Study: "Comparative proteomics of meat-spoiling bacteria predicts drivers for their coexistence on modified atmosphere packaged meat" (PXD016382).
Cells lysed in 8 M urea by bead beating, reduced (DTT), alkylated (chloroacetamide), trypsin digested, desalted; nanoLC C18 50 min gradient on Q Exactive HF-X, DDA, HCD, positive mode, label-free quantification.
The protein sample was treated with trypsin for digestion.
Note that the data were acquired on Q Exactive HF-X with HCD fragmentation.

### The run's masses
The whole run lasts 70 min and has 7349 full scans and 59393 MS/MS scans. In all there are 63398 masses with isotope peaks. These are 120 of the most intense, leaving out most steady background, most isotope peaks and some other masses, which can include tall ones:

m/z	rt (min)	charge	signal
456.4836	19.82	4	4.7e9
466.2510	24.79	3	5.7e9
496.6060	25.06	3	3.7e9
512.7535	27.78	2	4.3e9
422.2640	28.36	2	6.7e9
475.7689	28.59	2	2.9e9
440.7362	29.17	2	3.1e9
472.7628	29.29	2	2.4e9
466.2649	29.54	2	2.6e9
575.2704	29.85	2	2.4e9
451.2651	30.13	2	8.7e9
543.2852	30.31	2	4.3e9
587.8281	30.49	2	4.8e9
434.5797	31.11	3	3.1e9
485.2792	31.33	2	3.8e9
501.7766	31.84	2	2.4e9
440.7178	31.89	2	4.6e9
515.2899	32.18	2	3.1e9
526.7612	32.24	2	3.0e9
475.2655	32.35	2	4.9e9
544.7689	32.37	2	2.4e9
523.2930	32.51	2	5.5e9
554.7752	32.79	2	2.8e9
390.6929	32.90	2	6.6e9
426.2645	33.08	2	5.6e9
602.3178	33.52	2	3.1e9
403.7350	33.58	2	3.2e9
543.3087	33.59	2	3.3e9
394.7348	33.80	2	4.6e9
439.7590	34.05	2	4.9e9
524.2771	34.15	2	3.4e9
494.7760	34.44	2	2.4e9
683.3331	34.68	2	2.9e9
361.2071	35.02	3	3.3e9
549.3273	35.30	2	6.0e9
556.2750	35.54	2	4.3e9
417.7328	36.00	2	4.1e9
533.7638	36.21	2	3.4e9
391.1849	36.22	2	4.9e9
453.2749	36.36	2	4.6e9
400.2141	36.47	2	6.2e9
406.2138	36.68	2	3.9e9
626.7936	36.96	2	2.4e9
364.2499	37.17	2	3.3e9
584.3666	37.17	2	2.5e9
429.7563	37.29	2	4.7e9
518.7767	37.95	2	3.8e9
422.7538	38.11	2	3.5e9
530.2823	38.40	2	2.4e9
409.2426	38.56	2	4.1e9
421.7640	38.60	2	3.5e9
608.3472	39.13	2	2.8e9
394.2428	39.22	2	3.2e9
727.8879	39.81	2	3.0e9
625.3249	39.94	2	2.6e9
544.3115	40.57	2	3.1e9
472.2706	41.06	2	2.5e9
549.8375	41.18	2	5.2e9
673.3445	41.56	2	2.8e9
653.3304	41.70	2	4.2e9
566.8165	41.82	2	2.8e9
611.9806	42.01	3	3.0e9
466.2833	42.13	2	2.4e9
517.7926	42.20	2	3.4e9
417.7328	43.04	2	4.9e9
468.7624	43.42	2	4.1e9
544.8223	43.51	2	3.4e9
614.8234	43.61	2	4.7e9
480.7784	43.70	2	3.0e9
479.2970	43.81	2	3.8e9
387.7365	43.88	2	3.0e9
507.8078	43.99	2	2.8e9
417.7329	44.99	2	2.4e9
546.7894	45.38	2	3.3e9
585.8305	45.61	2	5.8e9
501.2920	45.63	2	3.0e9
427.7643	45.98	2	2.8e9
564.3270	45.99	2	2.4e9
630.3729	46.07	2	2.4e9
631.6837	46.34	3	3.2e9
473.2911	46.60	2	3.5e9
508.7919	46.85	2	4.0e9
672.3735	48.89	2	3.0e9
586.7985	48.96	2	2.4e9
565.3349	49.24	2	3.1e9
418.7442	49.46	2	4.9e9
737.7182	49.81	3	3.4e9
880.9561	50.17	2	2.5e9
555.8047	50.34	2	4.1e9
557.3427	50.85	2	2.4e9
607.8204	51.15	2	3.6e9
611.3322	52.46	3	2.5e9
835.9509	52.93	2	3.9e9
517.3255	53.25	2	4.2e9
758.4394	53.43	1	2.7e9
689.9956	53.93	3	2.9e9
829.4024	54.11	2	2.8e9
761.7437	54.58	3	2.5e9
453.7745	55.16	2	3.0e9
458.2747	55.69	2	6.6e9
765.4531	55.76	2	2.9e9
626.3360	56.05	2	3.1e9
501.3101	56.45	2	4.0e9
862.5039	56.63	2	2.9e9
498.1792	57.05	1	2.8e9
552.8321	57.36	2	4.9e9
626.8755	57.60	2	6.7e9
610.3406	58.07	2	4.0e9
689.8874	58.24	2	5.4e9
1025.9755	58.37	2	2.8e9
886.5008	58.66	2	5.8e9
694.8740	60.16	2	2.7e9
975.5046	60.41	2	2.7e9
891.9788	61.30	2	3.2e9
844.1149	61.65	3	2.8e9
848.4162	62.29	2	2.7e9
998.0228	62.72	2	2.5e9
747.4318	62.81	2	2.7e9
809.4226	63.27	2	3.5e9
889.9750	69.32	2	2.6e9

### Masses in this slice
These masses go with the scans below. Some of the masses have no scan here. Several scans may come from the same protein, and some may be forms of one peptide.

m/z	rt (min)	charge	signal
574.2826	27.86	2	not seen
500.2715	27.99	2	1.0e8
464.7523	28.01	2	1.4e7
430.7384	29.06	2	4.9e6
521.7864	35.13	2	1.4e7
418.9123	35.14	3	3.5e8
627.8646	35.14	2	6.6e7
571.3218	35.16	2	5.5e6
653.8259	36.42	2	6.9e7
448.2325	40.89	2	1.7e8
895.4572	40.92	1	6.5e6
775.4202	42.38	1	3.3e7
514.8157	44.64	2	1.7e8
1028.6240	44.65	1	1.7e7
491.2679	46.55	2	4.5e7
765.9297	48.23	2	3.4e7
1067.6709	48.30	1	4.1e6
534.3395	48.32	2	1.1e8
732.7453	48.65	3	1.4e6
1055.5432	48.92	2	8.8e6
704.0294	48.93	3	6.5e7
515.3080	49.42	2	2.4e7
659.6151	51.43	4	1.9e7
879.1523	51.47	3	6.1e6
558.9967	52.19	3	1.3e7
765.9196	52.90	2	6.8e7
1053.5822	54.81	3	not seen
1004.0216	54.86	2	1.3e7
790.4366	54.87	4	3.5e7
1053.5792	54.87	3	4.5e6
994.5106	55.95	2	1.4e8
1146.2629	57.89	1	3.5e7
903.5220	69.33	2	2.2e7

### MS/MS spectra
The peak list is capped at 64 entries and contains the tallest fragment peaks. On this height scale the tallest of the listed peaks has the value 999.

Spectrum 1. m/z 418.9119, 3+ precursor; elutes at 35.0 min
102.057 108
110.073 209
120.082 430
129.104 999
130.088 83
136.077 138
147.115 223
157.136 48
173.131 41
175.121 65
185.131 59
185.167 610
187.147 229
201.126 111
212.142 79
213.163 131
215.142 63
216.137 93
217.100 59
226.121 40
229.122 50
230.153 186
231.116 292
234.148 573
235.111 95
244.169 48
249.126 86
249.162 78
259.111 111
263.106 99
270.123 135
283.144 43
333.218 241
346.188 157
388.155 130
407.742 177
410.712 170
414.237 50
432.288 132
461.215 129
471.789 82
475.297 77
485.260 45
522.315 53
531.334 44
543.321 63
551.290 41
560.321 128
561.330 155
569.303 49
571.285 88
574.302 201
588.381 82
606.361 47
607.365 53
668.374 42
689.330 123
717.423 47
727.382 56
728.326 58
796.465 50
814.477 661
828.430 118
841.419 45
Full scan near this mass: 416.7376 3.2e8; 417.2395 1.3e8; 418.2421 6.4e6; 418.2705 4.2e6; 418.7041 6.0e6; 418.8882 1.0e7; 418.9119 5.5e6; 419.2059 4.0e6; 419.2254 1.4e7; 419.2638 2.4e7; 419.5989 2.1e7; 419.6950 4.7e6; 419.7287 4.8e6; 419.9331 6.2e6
Peak labels:
ion	m/z
imm. H	110.073
y1-H2O	129.104
y1-NH3	130.088
y1	147.115
a2	185.167
b2	213.163
y7	727.382
y8	828.430
First choice: IVTLTGTDAHVK (confidence 0.90)
Protein: Beta sliding clamp (dnaN, A0A9Q3SV19)
Apparently also in the isolation window: FDIDGNR, 2+, precursor 418.70. Ions: y1 175.121, b2 263.106, y3 346.188, y4 461.215, y5 574.302, y6 689.330

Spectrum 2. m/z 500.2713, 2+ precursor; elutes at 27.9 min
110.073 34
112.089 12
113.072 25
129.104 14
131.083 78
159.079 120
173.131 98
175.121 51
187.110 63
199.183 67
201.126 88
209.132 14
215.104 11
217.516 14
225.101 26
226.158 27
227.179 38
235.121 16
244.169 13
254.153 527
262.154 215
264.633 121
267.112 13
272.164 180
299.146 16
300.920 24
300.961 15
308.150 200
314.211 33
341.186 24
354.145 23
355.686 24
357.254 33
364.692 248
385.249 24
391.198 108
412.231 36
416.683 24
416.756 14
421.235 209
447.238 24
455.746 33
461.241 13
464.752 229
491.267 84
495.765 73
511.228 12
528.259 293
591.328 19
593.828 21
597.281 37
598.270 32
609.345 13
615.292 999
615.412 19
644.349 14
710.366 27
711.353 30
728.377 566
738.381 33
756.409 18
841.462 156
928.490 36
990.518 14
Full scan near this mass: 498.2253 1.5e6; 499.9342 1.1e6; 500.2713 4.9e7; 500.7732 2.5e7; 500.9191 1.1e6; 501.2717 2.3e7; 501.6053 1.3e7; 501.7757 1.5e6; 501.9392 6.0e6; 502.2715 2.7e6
Peak labels:
ion	m/z
imm. H	110.073
imm. R-NH3	112.089
a2	131.083
b2	159.079
int(SL-CO)	173.131
y1	175.121
int(LL-CO)	199.183
int(SL)	201.126
int(SH)	225.101
int(LL)	227.179
a3	244.169
b3-H2O	254.153
y2	262.154
y4^2	264.633
int(HE)	267.112
b3	272.164
y5-H2O^2	299.146
y5^2	308.150
int(SLL)	314.211
int(SHE)	354.145
y6-H2O^2	355.686
a4	357.254
y6^2	364.692
b4	385.249
y3	391.198
y7-H2O^2	412.231
y7^2	421.235
y8-H2O^2	455.746
y8^2	464.752
precursor-H2O^2	491.267
y4-NH3	511.228
y4	528.259
b6-H2O	591.328
y5-H2O	597.281
y5-NH3	598.270
b6	609.345
y5	615.292
y6-H2O	710.366
y6-NH3	711.353
y6	728.377
b7	738.381
y7	841.462
y8	928.490
First choice: ASLLSHESR (confidence 0.99)
Protein: Beta sliding clamp (dnaN, A0A9Q3SV19)

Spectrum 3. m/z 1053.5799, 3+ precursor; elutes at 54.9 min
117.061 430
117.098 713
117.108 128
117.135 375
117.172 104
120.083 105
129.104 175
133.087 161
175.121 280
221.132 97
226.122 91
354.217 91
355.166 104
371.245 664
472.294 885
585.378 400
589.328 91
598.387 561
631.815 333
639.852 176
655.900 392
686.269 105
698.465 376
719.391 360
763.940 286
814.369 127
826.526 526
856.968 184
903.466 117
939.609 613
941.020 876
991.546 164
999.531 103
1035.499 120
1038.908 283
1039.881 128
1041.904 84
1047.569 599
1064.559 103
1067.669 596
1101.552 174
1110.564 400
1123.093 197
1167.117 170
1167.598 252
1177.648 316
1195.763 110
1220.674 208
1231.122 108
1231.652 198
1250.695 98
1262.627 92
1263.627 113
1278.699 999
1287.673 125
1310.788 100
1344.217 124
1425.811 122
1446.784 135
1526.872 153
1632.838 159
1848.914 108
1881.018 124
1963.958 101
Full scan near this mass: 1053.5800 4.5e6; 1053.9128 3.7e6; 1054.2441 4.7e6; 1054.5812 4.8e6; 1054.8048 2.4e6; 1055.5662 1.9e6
Peak labels:
ion	m/z
imm. F	120.083
y1	175.121
a2	221.132
int(PAG)	226.122
y3-NH3	354.217
int(PAGE)	355.166
y3	371.245
y4	472.294
y5	585.378
b10^2	589.328
y10^2	598.387
b11^2	639.852
y11^2	655.900
y6	698.465
b6	719.391
y13^2	763.940
y7	826.526
y15^2	856.968
y8	939.609
y17^2	941.020
y18^2	991.546
precursor-H2O^3	1047.569
b9	1064.559
y9	1067.669
b20-H2O^2	1101.552
b20^2	1110.564
b21^2	1167.117
b10	1177.648
y10	1195.763
y22^2	1220.674
b22^2	1231.122
a11	1250.695
b11	1278.699
b23^2	1287.673
y11	1310.788
b24^2	1344.217
y12	1425.811
b13	1446.784
y13	1526.872
b15	1632.838
b17	1848.914
y17	1881.018
b18	1963.958
First choice: FTSNLRPFTLTPAGETDDKQLQLITPVR (confidence 0.99)
Protein: Beta sliding clamp (dnaN, A0A9Q3SV19)

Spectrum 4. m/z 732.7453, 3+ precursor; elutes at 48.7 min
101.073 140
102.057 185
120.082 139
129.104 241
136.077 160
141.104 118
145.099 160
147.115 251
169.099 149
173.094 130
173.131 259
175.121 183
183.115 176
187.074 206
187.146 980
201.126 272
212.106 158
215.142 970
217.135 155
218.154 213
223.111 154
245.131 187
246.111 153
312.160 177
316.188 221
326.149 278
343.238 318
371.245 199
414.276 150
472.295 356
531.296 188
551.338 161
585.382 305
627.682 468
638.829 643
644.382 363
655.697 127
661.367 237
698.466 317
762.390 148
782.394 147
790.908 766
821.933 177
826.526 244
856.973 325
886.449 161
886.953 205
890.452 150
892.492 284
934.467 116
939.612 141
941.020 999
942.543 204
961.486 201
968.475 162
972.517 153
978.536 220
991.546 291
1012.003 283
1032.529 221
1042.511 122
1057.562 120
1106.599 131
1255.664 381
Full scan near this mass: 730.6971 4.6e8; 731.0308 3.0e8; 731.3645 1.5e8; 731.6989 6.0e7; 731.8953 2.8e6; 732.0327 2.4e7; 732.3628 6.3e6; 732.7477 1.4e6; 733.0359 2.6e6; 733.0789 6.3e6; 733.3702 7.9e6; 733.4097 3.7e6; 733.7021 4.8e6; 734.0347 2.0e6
Relative to scan 3, this peptide measures about 962.50 Da lighter. Shared peaks include scan 3's y4, y5, y6, y7, y8, y15^2, y17^2 and y18^2. Shifted by that mass: that scan's b10 to 215.142 (b2 here), b11 to 316.188 (b3 here).
Peak labels:
ion	m/z
imm. Q	101.073
imm. E	102.057
y1	175.121
a2	187.146
b2	215.142
b3	316.188
y3	371.245
y4	472.295
y5	585.382
y17^3	627.682
y18^3	661.367
y6	698.466
y7	826.526
y15^2	856.973
y16^2	892.492
y8	939.612
y17^2	941.020
y18^2	991.546
First choice: TLTPAGETDDKQLQLITPVR (confidence 0.99)
Protein: Beta sliding clamp (dnaN, A0A9Q3SV19)

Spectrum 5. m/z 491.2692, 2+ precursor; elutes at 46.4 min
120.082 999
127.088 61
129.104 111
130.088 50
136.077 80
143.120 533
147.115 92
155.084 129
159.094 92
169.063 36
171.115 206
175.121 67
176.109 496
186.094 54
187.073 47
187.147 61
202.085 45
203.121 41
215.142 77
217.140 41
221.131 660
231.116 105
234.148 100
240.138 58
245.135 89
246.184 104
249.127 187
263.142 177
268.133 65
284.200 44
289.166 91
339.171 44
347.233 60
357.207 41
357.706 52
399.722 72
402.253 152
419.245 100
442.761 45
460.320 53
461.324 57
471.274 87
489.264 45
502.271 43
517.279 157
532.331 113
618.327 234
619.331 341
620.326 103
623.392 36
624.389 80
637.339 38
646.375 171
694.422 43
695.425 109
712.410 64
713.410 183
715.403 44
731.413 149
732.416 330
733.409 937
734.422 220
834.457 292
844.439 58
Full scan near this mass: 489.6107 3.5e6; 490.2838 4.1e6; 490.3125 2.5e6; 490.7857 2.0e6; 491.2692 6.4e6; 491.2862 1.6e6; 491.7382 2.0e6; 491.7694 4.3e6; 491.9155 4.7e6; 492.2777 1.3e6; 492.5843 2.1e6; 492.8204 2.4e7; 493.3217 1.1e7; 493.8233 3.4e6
Peak labels:
ion	m/z
imm. F	120.082
a2	221.131
b2-H2O	231.116
b2	249.127
y2	263.142
b7-H2O^2	399.722
y3	419.245
int(SNLR)	471.274
y4	532.331
y5	646.375
y6-H2O	715.403
y6	733.409
y7	834.457
First choice: FTSNLRPF (confidence 0.99)
Protein: Beta sliding clamp (dnaN, A0A9Q3SV19)

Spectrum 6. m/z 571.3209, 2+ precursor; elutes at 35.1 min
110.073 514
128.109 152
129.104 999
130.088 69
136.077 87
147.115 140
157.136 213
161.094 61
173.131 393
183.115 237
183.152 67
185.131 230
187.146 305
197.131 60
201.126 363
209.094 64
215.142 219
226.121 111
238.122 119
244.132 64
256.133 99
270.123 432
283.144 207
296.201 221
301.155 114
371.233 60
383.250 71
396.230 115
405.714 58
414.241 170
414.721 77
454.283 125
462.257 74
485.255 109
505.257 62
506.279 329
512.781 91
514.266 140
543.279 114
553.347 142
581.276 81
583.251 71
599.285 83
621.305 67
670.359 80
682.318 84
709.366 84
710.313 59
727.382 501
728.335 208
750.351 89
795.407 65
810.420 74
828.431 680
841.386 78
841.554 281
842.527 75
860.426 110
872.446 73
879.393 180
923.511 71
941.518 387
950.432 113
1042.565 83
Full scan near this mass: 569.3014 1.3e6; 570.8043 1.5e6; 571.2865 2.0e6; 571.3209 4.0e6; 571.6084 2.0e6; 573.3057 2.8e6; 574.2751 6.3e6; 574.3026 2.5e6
Relative to scan 1, the neutral mass is about 113.09 Da lighter. The two peak together, so the shorter may have broken off the longer in the ion source. Recurring here: scan 1's y1, y7 and y8.
Peak labels:
ion	m/z
imm. H	110.073
y1-H2O	129.104
y1-NH3	130.088
y1	147.115
a2	173.131
b2-H2O	183.115
b2	201.126
b3-H2O	296.201
y8-H2O^2	405.714
y8^2	414.721
y4	454.283
y9-H2O^2	462.257
y10-H2O^2	512.781
y6	670.359
y7-H2O	709.366
y7	727.382
y8-H2O	810.420
y8	828.431
y9-H2O	923.511
y9	941.518
y10	1042.565
First choice: VTLTGTDAHVK (confidence 0.99)
Protein: Beta sliding clamp (dnaN, A0A9Q3SV19)

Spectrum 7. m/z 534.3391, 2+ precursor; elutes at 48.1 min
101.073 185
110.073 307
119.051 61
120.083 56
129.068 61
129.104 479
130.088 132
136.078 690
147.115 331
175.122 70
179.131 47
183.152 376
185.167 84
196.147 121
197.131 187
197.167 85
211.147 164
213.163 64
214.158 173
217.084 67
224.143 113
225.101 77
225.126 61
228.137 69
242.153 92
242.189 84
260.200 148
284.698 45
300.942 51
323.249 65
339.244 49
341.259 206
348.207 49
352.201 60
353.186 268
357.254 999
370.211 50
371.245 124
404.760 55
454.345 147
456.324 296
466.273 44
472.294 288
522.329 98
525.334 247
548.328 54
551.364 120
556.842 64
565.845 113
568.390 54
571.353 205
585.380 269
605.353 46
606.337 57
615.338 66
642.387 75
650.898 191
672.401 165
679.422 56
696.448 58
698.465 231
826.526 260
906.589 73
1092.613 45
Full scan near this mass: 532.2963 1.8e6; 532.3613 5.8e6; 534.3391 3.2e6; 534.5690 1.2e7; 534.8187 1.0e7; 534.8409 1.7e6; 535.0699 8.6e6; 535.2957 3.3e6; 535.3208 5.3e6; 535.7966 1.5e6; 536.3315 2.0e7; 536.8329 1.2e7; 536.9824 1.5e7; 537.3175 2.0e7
Relative to scan 4, this peptide measures about 1128.55 Da lighter. Recurring here: that scan's y1, y3, y4, y5, y6 and y7.
Peak labels:
ion	m/z
a1	101.073
y1	175.122
a2	214.158
b2-H2O	224.143
b2-NH3	225.126
y4-NH3^2	228.137
b2	242.153
b3-H2O	352.201
b3-NH3	353.186
b3	370.211
y3	371.245
y7-H2O^2	404.760
b4-NH3	466.273
y4	472.294
precursor-H2O^2	525.334
y5	585.380
b6-H2O	679.422
y6	698.465
y7	826.526
First choice: QLQLITPVR (confidence 0.99)
Protein: Beta sliding clamp (dnaN, A0A9Q3SV19)
Apparently also in the isolation window: KLVLNQPIHSLGYTDVPLK, 4+, precursor 534.57. Ions: y1 147.115, b2 242.189, y2 260.200, b3 341.259, y3 357.254, b4 454.345, y4 456.324, b5 568.390, y5 571.353, y6 672.401, b6 696.448, b8 906.589, y10 1092.613

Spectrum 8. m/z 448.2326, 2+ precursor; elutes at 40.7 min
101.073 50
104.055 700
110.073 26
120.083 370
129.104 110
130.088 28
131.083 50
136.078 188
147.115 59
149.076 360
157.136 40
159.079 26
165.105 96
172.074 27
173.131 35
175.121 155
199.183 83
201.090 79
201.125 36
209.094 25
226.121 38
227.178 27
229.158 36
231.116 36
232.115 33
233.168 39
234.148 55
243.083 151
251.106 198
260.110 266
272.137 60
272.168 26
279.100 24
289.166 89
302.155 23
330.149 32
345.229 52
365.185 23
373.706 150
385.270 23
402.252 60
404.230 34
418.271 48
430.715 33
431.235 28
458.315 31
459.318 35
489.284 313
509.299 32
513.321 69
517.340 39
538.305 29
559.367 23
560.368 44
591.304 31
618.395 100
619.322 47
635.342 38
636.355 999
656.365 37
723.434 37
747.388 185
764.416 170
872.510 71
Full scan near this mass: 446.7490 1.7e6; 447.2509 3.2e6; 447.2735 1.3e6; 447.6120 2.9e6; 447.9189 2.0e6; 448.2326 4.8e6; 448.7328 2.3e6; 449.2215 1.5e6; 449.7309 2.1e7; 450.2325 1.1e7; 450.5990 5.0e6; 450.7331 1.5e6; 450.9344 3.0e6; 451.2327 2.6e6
Peak labels:
ion	m/z
imm. Q	101.073
imm. M	104.055
imm. F	120.083
int(SI-CO)	173.131
y1	175.121
int(SI)	201.125
a2	232.115
b2-NH3	243.083
b2	260.110
y2-NH3	272.137
y2	289.166
y6-H2O^2	373.706
y3	402.252
y4	489.284
y5	636.355
y6-NH3	747.388
y6	764.416
First choice: MQFSINR (confidence 0.99)
Protein: Beta sliding clamp (dnaN, A0A9Q3SV19)

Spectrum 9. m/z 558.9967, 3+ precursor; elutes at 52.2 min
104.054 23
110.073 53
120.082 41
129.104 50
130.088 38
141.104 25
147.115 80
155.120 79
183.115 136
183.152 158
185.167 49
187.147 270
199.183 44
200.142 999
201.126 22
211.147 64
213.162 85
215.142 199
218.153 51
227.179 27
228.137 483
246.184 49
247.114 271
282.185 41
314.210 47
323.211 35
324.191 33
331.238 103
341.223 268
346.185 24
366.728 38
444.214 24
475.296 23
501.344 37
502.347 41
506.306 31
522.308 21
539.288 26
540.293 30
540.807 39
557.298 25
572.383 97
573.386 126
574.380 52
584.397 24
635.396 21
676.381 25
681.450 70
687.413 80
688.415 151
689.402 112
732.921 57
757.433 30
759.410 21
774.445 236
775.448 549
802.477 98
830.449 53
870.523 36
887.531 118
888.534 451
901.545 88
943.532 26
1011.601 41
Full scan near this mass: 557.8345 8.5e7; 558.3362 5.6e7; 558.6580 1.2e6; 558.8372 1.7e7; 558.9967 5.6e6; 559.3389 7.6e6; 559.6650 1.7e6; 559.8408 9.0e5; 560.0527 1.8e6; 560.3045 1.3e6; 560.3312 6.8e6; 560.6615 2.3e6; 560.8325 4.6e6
Peak labels:
ion	m/z
imm. H	110.073
y1-H2O	129.104
y1-NH3	130.088
y1	147.115
a2	183.152
b2	211.147
y2	246.184
b7^2	366.728
y13^2	676.381
y14^2	732.921
y7	759.410
y8	830.449
y9	943.532
First choice: PILTGIHLALNGNDVK (confidence 0.90)
Protein: Beta sliding clamp (dnaN, A0A9Q3SV19)

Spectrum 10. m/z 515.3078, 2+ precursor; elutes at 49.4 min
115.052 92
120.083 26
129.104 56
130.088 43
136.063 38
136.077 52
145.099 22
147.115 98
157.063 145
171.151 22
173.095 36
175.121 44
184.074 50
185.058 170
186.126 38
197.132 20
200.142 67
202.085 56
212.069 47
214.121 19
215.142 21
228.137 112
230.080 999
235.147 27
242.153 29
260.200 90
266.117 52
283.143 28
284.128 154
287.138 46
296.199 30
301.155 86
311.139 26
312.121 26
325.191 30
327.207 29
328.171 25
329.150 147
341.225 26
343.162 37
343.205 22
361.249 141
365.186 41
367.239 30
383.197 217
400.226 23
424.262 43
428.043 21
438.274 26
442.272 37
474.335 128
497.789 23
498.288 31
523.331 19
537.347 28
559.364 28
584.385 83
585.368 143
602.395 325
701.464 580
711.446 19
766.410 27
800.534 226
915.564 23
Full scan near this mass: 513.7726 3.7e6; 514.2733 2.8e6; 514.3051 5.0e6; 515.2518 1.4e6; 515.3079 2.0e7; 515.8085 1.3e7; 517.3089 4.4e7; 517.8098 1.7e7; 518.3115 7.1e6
Peak labels:
ion	m/z
y1-H2O	129.104
y1-NH3	130.088
y1	147.115
int(LT-H2O)	197.132
int(VQ-CO)	200.142
a2	202.085
b2-H2O	212.069
int(LT)	215.142
int(VQ)	228.137
b2	230.080
int(QL)	242.153
y2	260.200
a3	301.155
b3-H2O	311.139
b3-NH3	312.121
int(QLT-H2O)	325.191
int(VVQ)	327.207
b3	329.150
int(VQL)	341.225
int(QLT)	343.205
y3	361.249
int(VQLT)	442.272
y4	474.335
y5-H2O	584.385
y5-NH3	585.368
y5	602.395
y6	701.464
y7	800.534
y8	915.564
First choice: NN[+0.9840]VVQLTLK (confidence 0.85); alternatively N[+0.9840]NVVQLTLK (confidence 0.15)
Same sequence; the site is what is uncertain.
Protein: Beta sliding clamp (dnaN, A0A9Q3SV19)

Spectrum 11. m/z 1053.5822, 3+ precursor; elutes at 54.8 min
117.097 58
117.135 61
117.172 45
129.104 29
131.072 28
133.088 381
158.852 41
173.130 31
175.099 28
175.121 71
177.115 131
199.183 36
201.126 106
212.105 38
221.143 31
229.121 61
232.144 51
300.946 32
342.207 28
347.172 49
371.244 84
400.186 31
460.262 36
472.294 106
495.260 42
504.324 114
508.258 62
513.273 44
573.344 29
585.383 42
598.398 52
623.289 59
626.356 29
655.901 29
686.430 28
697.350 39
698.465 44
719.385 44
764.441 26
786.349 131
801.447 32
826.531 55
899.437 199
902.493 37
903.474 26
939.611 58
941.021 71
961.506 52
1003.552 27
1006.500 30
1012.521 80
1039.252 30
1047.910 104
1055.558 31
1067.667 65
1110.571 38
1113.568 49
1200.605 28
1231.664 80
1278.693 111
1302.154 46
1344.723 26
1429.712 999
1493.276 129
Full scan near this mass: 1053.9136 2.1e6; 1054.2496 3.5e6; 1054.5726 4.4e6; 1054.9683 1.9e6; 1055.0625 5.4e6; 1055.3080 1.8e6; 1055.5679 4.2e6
Same precursor as scan 3 and at about the same time. The peaks in common include scan 3's y5, y6, y7, y8, y9, y10^2, y11^2 and y17^2.
Peak labels:
ion	m/z
y1	175.121
y3	371.244
y4	472.294
y5	585.383
y10^2	598.398
y11^2	655.901
y6	698.465
b6	719.385
y7	826.531
y8	939.611
y17^2	941.021
precursor-NH3^3	1047.910
y9	1067.667
b20^2	1110.571
b11	1278.693
First choice: FTSNLRPFTLTPAGETDDKQLQLITPVR (confidence 0.90)
Protein: Beta sliding clamp (dnaN, A0A9Q3SV19)

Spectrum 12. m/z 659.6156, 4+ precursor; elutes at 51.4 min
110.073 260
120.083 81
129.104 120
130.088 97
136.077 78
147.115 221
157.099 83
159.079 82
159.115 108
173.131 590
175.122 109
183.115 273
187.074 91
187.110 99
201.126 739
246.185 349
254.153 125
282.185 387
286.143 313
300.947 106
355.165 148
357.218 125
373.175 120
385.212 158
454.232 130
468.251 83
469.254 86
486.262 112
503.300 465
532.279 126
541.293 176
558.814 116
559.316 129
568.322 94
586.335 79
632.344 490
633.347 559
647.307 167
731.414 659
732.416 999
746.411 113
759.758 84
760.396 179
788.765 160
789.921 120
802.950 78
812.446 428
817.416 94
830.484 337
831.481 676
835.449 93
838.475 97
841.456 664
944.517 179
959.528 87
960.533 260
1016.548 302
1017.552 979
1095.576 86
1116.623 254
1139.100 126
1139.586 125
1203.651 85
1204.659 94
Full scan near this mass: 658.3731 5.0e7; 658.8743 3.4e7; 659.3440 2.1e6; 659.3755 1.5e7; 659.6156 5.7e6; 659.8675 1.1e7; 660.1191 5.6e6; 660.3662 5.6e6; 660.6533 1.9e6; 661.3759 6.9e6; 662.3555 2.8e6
Peak labels:
ion	m/z
imm. H	110.073
y1-H2O	129.104
y1-NH3	130.088
y1	147.115
a2	173.131
b2-H2O	183.115
b2	201.126
y2	246.185
b3-H2O	254.153
int(LN[+0.9840]G)	286.143
y5	532.279
y10^2	541.293
y6	647.307
y21^3	759.758
y7	760.396
y22^3	788.765
y23^3	812.446
y24^3	841.456
y9	944.517
First choice: ISASTQESRPILTGIHLALN[+0.9840]GNDVK (confidence 0.98)
Protein: Beta sliding clamp (dnaN, A0A9Q3SV19)

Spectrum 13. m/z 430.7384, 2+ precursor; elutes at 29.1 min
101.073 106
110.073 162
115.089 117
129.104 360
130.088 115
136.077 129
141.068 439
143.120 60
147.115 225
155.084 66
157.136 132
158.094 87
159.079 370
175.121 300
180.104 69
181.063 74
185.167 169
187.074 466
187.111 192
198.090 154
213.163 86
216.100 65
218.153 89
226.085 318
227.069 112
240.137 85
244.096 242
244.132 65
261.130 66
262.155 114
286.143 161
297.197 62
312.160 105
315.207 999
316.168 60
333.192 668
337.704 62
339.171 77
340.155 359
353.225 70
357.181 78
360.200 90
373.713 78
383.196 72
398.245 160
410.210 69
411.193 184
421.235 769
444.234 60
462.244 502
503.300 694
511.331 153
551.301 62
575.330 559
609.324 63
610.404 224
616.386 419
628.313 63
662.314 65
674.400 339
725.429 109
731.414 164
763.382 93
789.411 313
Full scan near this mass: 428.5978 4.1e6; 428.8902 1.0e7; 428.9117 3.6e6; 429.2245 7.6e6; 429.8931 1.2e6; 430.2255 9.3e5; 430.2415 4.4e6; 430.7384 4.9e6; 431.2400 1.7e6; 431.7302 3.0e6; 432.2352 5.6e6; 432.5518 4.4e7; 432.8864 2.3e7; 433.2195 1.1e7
Peak labels:
ion	m/z
y1-H2O	129.104
y1-NH3	130.088
y1	147.115
a2	159.079
b2	187.074
y2	218.153
b3	286.143
y3-H2O	297.197
y3	315.207
y6^2	337.704
int(VIM[+15.9949])	360.200
y4-CH4SO	398.245
y4-H2O	444.234
y4	462.244
y5-CH4SO	511.331
y5	575.330
y6-CH4SO	610.404
y6	674.400
y7-CH4SO	725.429
First choice: ADVIM[+15.9949]PAK (confidence 0.99)
Protein: Beta sliding clamp (dnaN, A0A9Q3SV19)

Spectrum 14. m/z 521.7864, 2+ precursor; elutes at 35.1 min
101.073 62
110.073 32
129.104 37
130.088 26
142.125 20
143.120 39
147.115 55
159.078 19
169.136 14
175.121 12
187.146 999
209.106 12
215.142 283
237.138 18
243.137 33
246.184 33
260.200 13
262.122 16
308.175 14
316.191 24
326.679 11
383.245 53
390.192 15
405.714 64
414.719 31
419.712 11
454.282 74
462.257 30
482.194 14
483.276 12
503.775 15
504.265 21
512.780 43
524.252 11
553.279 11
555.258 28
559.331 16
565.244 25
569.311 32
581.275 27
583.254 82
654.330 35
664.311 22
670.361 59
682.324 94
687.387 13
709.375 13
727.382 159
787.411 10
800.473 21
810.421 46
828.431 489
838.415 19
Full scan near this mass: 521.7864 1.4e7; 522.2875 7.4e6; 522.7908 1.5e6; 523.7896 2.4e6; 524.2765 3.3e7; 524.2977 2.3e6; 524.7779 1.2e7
Relative to scan 6, the neutral mass is about 99.07 Da lighter. Recurring here: scan 6's y1, y4, y6, y7, y8 and y8^2.
Peak labels:
ion	m/z
imm. H	110.073
y1-H2O	129.104
y1-NH3	130.088
y1	147.115
int(TG)	159.078
a2	187.146
int(AH)	209.106
b2	215.142
int(HV)	237.138
y2	246.184
int(AHV)	308.175
b3	316.191
y6-H2O^2	326.679
y3	383.245
b8-H2O^2	390.192
y8-H2O^2	405.714
y8^2	414.719
y4	454.282
y9-H2O^2	462.257
precursor-H2O^2	512.780
y5	569.311
y6	670.361
y7-H2O	709.375
y7	727.382
y8-H2O	810.421
y8	828.431
First choice: TLTGTDAHVK (confidence 0.99)
Protein: Beta sliding clamp (dnaN, A0A9Q3SV19)

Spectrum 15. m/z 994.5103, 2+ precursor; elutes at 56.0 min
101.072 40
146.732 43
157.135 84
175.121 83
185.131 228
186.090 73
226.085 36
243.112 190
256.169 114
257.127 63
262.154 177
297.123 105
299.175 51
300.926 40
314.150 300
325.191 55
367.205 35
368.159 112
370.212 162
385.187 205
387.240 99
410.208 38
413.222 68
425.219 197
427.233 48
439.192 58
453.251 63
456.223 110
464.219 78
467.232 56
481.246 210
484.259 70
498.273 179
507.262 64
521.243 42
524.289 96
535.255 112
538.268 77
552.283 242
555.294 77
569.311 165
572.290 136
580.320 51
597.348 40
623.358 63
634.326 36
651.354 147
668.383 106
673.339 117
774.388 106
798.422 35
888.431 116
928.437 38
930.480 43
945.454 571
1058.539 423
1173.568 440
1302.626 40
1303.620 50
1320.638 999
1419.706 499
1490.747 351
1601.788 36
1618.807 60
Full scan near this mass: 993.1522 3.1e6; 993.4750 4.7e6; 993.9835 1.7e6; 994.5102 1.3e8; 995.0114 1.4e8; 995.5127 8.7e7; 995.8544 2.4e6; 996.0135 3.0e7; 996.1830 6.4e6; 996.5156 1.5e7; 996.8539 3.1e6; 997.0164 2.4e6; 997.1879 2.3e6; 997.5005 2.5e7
Peak labels:
ion	m/z
imm. Q	101.072
a2	157.135
y1	175.121
b2	185.131
int(AN)	186.090
int(NQ)	243.112
b3	256.169
int(AAN)	257.127
y2	262.154
int(QAV)	299.175
int(ANQ)	314.150
b4	370.212
int(AANQ)	385.187
int(NQAV)	413.222
y3	425.219
int(NTTF)	464.219
b5-NH3	481.246
b5	498.273
b6-NH3	552.283
b6	569.311
y4	572.290
b7-NH3	651.354
b7	668.383
y5	673.339
y6	774.388
b8-NH3	798.422
y7	888.431
b9	930.480
y8	945.454
y9	1058.539
y10	1173.568
y11-H2O	1302.626
y11-NH3	1303.620
y11	1320.638
y12	1419.706
y13	1490.747
y14-NH3	1601.788
y14	1618.807
First choice: LAANQAVFDLGNTTFYSR (confidence 0.99)
Protein: Beta sliding clamp (dnaN, A0A9Q3SV19)

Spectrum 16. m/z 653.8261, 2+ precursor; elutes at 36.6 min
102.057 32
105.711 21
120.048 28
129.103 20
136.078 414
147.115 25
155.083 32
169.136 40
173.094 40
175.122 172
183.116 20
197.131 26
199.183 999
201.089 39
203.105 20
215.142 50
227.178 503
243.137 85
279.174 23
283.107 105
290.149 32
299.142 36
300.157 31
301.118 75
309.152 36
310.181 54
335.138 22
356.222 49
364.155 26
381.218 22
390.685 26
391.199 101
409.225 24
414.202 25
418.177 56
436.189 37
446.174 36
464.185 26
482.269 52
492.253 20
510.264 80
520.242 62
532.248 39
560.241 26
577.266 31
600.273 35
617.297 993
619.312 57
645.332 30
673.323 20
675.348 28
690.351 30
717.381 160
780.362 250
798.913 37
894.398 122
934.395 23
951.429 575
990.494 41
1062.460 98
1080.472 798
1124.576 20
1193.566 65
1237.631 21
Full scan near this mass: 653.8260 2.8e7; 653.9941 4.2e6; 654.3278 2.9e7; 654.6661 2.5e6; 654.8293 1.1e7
Peak labels:
ion	m/z
imm. E	102.057
imm. Y	136.078
y1	175.122
a2	199.183
int(LE-CO)	215.142
b2	227.178
int(LE)	243.137
int(EGN-H2O)	283.107
y2	290.149
int(LEG)	300.157
int(EGN)	301.118
y5^2	309.152
int(GNY)	335.138
b3	356.222
y6^2	390.685
y3	391.199
int(LEGN)	414.202
int(EGNY)	464.185
b5-NH3	510.264
y4	520.242
y5-NH3	600.273
y5	617.297
b6-NH3	673.323
b6	690.351
y6	780.362
y8-NH3	934.395
y8	951.429
y9-H2O	1062.460
y9	1080.472
y10	1193.566
First choice: LLEGNYPETDR (confidence 0.99)
Protein: Beta sliding clamp (dnaN, A0A9Q3SV19)

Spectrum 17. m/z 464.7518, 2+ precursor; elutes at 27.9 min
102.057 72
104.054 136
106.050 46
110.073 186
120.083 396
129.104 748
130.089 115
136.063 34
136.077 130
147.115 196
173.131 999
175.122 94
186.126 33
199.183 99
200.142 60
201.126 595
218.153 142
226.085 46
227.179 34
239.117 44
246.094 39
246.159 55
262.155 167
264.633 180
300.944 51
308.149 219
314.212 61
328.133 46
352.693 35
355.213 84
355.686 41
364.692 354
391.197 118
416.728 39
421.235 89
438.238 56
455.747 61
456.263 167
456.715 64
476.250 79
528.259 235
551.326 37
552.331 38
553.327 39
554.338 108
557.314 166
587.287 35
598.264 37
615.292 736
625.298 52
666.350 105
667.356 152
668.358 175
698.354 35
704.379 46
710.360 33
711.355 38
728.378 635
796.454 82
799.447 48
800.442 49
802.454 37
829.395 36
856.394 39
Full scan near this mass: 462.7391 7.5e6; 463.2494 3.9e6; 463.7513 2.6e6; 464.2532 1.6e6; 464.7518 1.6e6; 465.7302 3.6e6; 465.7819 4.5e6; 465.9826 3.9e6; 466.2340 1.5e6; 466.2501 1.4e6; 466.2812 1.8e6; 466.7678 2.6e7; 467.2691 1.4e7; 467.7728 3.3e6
Against scan 2, this peptide measures about 71.04 Da lighter. The two peak together, so the shorter may have broken off the longer in the ion source. Recurring here: that scan's y3, y4, y4^2, y5, y5^2, y6, y6^2 and y7^2. Shifted by that mass: that scan's b3 to 201.126 (b2 here), b4 to 314.212 (b3 here), b7 to 667.356 (b6 here).
Peak labels:
ion	m/z
imm. E	102.057
imm. H	110.073
a2	173.131
y1	175.122
int(LL-CO)	199.183
b2	201.126
int(LL)	227.179
y2	262.155
y4^2	264.633
y5^2	308.149
b3	314.212
y6-H2O^2	355.686
y6^2	364.692
y3	391.197
y7^2	421.235
precursor-H2O^2	455.747
y4	528.259
y5-NH3	598.264
y5	615.292
b6	667.356
y6-NH3	711.355
y6	728.378
First choice: SLLSHESR (confidence 0.99)
Protein: Beta sliding clamp (dnaN, A0A9Q3SV19)

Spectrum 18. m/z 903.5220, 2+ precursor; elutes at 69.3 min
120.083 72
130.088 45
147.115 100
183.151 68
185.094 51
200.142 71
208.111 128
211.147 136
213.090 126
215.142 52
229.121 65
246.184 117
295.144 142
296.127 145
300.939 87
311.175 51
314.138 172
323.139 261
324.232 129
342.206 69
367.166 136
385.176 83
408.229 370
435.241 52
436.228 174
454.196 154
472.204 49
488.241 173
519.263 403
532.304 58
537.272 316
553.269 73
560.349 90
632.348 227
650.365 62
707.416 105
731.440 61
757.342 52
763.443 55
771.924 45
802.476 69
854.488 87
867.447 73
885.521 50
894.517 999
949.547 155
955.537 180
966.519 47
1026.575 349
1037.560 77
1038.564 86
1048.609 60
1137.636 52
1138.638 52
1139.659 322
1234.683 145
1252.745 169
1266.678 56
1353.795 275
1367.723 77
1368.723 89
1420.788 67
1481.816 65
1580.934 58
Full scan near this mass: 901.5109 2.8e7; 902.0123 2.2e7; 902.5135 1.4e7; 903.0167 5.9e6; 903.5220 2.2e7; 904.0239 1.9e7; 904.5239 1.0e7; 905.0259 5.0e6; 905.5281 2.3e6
Peak labels:
ion	m/z
imm. F	120.083
y1-NH3	130.088
y1	147.115
b2-H2O	208.111
int(IT)	215.142
y2	246.184
b4-NH3	323.139
b5-H2O	435.241
b5-NH3	436.228
b6-NH3	537.272
y5	560.349
b7-NH3	650.365
y6	707.416
b8-NH3	763.443
y7	854.488
precursor-H2O^2	894.517
y8	955.537
y9	1026.575
y10	1139.659
y11	1252.745
y12	1353.795
y15	1580.934
First choice: QPGGITLLATFFSNIVK (confidence 0.99)
Protein: Beta sliding clamp (dnaN, A0A9Q3SV19)

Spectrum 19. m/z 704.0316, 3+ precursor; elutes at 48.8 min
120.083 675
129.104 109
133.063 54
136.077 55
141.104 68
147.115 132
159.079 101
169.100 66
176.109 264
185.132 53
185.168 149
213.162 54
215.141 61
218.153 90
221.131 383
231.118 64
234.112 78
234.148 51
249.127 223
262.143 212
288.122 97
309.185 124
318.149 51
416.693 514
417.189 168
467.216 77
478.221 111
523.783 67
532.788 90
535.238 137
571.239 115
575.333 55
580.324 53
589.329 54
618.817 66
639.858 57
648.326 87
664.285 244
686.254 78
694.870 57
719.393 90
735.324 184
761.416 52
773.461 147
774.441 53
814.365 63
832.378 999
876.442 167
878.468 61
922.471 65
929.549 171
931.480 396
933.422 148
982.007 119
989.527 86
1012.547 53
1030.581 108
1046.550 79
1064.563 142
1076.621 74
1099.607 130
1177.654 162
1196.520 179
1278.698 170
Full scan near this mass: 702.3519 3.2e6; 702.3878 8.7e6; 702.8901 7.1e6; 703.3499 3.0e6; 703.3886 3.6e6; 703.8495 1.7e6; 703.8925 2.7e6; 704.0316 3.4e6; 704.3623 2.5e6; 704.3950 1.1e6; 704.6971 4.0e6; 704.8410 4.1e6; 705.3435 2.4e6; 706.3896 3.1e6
Against scan 3, the neutral mass is about 1048.64 Da lighter. Shared peaks include scan 3's b6, b9, b10, b10^2, b11 and b11^2. Shifted by that mass, divided by the ion's charge: scan 3's y10 to 147.115 (y1 here), y11 to 262.143 (y2 here), y13 to 478.221 (y4 here), y17 to 832.378 (y8 here), y17^2 to 416.693 (y8^2 here).
Peak labels:
ion	m/z
imm. F	120.083
y1-H2O	129.104
int(PA-CO)	141.104
y1	147.115
int(PA)	169.100
int(TL)	215.141
a2	221.131
b2-H2O	231.118
b2	249.127
y2	262.143
int(GET)	288.122
b3-H2O	318.149
y8^2	416.693
y9^2	467.216
y4	478.221
b9-H2O^2	523.783
b9^2	532.788
int(PAGETD)	571.239
b10-H2O^2	580.324
b10^2	589.329
b11^2	639.858
y6	664.285
b6	719.393
y7	735.324
y8-H2O	814.365
y8	832.378
y17-H2O^2	922.471
y17^2	931.480
y9	933.422
y18^2	982.007
b9-H2O	1046.550
b9	1064.563
b10	1177.654
b11	1278.698
First choice: FTSNLRPFTLTPAGETDDK (confidence 0.99)
Protein: Beta sliding clamp (dnaN, A0A9Q3SV19)

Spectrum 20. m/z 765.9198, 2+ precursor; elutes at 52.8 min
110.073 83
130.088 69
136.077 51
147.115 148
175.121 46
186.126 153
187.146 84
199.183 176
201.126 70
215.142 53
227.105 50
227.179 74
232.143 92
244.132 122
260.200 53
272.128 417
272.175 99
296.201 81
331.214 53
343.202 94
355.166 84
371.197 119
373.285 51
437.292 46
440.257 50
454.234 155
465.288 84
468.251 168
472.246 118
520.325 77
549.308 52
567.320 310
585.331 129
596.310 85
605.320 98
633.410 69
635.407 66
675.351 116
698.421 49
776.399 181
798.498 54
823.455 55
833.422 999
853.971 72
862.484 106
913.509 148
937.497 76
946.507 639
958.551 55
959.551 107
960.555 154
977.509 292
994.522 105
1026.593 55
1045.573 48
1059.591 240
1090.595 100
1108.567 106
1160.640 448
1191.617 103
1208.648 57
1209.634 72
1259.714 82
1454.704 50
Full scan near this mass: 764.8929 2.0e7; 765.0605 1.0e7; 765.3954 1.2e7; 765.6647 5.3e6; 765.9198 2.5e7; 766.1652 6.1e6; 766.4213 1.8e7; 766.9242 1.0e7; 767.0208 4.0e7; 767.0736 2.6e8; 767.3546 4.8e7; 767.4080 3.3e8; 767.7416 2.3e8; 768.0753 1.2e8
Peak labels:
ion	m/z
y1	175.121
int(TL-CO)	187.146
int(LI-CO)	199.183
int(VT)	201.126
int(TL)	215.142
int(LI)	227.179
y2	232.143
a3	244.132
b3	272.128
y3	331.214
a4	343.202
b4	371.197
b5-H2O	454.234
b5	472.246
b6-H2O	567.320
b6	585.331
y6	675.351
b7	698.421
y7	776.399
y8	833.422
y9	946.507
y10	1059.591
y11	1160.640
y12	1259.714
First choice: N[+0.9840]GVVTLIGTSQEVGR (confidence 0.98)
Protein: Beta sliding clamp (dnaN, A0A9Q3SV19)

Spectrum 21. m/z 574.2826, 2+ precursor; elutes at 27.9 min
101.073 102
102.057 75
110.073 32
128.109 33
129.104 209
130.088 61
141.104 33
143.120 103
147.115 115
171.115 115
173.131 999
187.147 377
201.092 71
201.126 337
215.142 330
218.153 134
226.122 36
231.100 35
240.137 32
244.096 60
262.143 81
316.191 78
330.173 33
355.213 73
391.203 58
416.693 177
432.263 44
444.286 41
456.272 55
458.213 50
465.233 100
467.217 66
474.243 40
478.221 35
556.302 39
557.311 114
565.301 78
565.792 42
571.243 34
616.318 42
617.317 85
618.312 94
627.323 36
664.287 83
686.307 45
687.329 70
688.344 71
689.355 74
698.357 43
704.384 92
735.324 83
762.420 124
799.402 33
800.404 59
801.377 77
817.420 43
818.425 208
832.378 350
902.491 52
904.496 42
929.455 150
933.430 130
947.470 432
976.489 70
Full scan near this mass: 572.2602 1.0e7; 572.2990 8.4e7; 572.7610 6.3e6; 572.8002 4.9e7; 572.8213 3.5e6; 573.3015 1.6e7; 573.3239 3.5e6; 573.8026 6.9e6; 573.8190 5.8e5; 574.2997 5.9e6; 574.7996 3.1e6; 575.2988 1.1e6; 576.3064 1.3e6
Compared with scan 19, the neutral mass is about 962.52 Da lighter. Recurring here: scan 19's y2, y4, y6, y7, y8, y8^2, y9 and y9^2.
Peak labels:
ion	m/z
imm. E	102.057
y1-H2O	129.104
y1-NH3	130.088
y1	147.115
a2	187.147
b2	215.142
int(PAG)	226.122
y2	262.143
b3	316.191
y8^2	416.693
y9-H2O^2	458.213
y9^2	467.217
y4	478.221
int(PAGETD)	571.243
y6	664.287
y7	735.324
y8	832.378
y9	933.430
First choice: TLTPAGETDDK (confidence 0.99)
Protein: Beta sliding clamp (dnaN, A0A9Q3SV19)

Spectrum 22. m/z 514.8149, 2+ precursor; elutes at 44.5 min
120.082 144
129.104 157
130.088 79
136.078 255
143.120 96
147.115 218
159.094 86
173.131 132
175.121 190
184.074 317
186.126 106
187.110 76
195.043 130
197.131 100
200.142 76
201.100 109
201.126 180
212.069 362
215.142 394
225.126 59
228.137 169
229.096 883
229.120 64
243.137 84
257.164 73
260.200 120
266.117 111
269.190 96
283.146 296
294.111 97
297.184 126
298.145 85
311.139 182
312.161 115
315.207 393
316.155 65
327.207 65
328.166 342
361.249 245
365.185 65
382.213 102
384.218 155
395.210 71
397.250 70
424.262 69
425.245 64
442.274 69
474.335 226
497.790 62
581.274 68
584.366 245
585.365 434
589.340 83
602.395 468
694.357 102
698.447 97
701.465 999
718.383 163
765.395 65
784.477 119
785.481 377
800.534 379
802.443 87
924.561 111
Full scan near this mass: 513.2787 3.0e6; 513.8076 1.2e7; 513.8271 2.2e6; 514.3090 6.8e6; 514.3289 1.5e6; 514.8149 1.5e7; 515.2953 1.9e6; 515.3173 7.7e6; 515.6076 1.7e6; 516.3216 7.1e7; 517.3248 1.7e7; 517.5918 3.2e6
Relative to scan 10, the neutral mass is about 0.99 Da lighter. Shared peaks include scan 10's y1, y2, y3, y4, y5, y6 and y7. Shifted by that mass: that scan's b2 to 229.096, b3 to 328.166.
Peak labels:
ion	m/z
y1-H2O	129.104
y1-NH3	130.088
y1	147.115
int(LT-H2O)	197.131
int(VQ-CO)	200.142
a2	201.100
b2-NH3	212.069
int(LT)	215.142
int(VQ)	228.137
b2	229.096
y2	260.200
b3-NH3	311.139
int(VVQ)	327.207
b3	328.166
y3	361.249
int(VQLT)	442.274
y4	474.335
y5-NH3	585.365
y5	602.395
y6	701.465
y7	800.534
First choice: NNVVQLTLK (confidence 0.99)
Protein: Beta sliding clamp (dnaN, A0A9Q3SV19)

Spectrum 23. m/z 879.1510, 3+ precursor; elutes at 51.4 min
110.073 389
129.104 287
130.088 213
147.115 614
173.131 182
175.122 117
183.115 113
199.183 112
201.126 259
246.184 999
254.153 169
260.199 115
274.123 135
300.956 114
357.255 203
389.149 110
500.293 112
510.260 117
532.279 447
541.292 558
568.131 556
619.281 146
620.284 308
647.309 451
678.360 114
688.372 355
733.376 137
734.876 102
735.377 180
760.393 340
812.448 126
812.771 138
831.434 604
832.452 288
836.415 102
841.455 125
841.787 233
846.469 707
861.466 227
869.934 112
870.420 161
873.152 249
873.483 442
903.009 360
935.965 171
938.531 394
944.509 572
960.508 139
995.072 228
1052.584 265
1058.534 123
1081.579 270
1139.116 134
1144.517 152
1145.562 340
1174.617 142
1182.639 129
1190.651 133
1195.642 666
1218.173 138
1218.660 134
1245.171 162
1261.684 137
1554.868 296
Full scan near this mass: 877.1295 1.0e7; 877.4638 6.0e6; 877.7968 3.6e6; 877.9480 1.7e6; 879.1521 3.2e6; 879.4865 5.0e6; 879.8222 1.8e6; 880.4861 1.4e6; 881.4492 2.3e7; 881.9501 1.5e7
Same neutral mass as scan 12, in a different charge state and at about the same time. Recurring here: that scan's y2, y5, y6, y7, y9, y10^2, y23^3 and y24^3.
Peak labels:
ion	m/z
imm. H	110.073
y1-H2O	129.104
y1-NH3	130.088
y1	147.115
a2	173.131
b2-H2O	183.115
b2	201.126
y2	246.184
b3-H2O	254.153
y5	532.279
y10^2	541.292
y6	647.309
y7	760.393
y23^3	812.448
y8	831.434
y24^3	841.455
y24^3 13C	841.787
b16^2	846.469
precursor-H2O^3	873.152
precursor-NH3^3	873.483
b17^2	903.009
b18^2	938.531
y9	944.509
b19^2	995.072
b20^2	1052.584
y10	1081.579
y22^2	1182.639
b23^2	1195.642
y23^2	1218.173
b24^2	1245.171
y24^2	1261.684
b15	1554.868
First choice: ISASTQESRPILTGIHLALN[+0.9840]GNDVK (confidence 0.99)
Protein: Beta sliding clamp (dnaN, A0A9Q3SV19)

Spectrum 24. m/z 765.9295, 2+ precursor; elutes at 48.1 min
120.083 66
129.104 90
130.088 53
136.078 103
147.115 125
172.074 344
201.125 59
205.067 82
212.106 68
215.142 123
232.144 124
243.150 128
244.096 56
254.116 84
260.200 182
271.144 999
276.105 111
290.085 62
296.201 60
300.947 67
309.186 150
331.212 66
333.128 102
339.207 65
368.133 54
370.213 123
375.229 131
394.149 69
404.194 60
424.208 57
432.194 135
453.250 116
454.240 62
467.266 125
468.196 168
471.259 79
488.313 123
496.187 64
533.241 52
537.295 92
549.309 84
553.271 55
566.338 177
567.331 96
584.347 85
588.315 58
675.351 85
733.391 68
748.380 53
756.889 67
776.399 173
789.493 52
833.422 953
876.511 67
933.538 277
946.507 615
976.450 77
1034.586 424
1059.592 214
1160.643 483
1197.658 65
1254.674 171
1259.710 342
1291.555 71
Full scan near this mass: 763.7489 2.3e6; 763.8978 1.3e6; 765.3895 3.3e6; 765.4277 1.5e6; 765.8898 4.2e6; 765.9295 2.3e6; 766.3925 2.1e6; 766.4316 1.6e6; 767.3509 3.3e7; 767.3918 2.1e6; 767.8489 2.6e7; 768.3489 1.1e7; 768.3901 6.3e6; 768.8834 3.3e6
Peak labels:
ion	m/z
b2	172.074
int(VT)	201.125
int(TL)	215.142
y2	232.144
a3	243.150
b3-NH3	254.116
b3	271.144
y3	331.212
b4	370.213
b5-H2O	453.250
b5	471.259
b6-H2O	566.338
b6	584.347
y5	588.315
y6	675.351
y7	776.399
y8	833.422
y9	946.507
y10	1059.592
y11	1160.643
y12	1259.710
First choice: NGVVTLIGTSQEVGR as its M+1 isotope (confidence 0.99)
Protein: Beta sliding clamp (dnaN, A0A9Q3SV19)

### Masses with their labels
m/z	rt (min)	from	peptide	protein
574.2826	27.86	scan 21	TLTPAGETDDK	dnaN
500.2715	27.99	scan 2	ASLLSHESR	dnaN
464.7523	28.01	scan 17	SLLSHESR	dnaN
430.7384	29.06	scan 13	ADVIM[+15.9949]PAK	dnaN
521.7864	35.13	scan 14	TLTGTDAHVK	dnaN
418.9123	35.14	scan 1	IVTLTGTDAHVK	dnaN
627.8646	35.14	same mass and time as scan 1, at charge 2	IVTLTGTDAHVK	dnaN
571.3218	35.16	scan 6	VTLTGTDAHVK	dnaN
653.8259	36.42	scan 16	LLEGNYPETDR	dnaN
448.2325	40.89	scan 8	MQFSINR	dnaN
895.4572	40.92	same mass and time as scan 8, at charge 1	MQFSINR	dnaN
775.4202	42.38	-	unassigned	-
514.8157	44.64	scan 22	NNVVQLTLK	dnaN
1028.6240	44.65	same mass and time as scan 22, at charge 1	NNVVQLTLK	dnaN
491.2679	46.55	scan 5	FTSNLRPF	dnaN
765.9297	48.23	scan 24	NGVVTLIGTSQEVGR as its M+1 isotope	dnaN
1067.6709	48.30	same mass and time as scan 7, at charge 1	QLQLITPVR	dnaN
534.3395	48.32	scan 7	QLQLITPVR	dnaN
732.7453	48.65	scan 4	TLTPAGETDDKQLQLITPVR	dnaN
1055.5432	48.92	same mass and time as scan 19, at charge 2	FTSNLRPFTLTPAGETDDK	dnaN
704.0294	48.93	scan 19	FTSNLRPFTLTPAGETDDK	dnaN
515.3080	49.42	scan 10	NN[+0.9840]VVQLTLK (site uncertain)	dnaN
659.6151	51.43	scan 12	ISASTQESRPILTGIHLALN[+0.9840]GNDVK	dnaN
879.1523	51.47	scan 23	ISASTQESRPILTGIHLALN[+0.9840]GNDVK	dnaN
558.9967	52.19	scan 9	PILTGIHLALNGNDVK	dnaN
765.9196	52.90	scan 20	N[+0.9840]GVVTLIGTSQEVGR	dnaN
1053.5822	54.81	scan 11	FTSNLRPFTLTPAGETDDKQLQLITPVR	dnaN
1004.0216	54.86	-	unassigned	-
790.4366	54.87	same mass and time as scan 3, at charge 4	FTSNLRPFTLTPAGETDDKQLQLITPVR	dnaN
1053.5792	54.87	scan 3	FTSNLRPFTLTPAGETDDKQLQLITPVR	dnaN
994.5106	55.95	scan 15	LAANQAVFDLGNTTFYSR	dnaN
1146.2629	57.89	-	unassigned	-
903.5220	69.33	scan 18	QPGGITLLATFFSNIVK	dnaN

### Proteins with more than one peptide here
- Scans 1, 2, 3, 4, 5, 6, 7, 8, 9, 10, 11, 12, 13, 14, 15, 16, 17, 18, 19, 20, 21, 22, 23 and 24: 20 peptides of Beta sliding clamp (dnaN, A0A9Q3SV19). These scans cover residues 1-7, 70-86, 149-173, 186-205, 224-252, 276-308 and 348-375 of its 377 residues.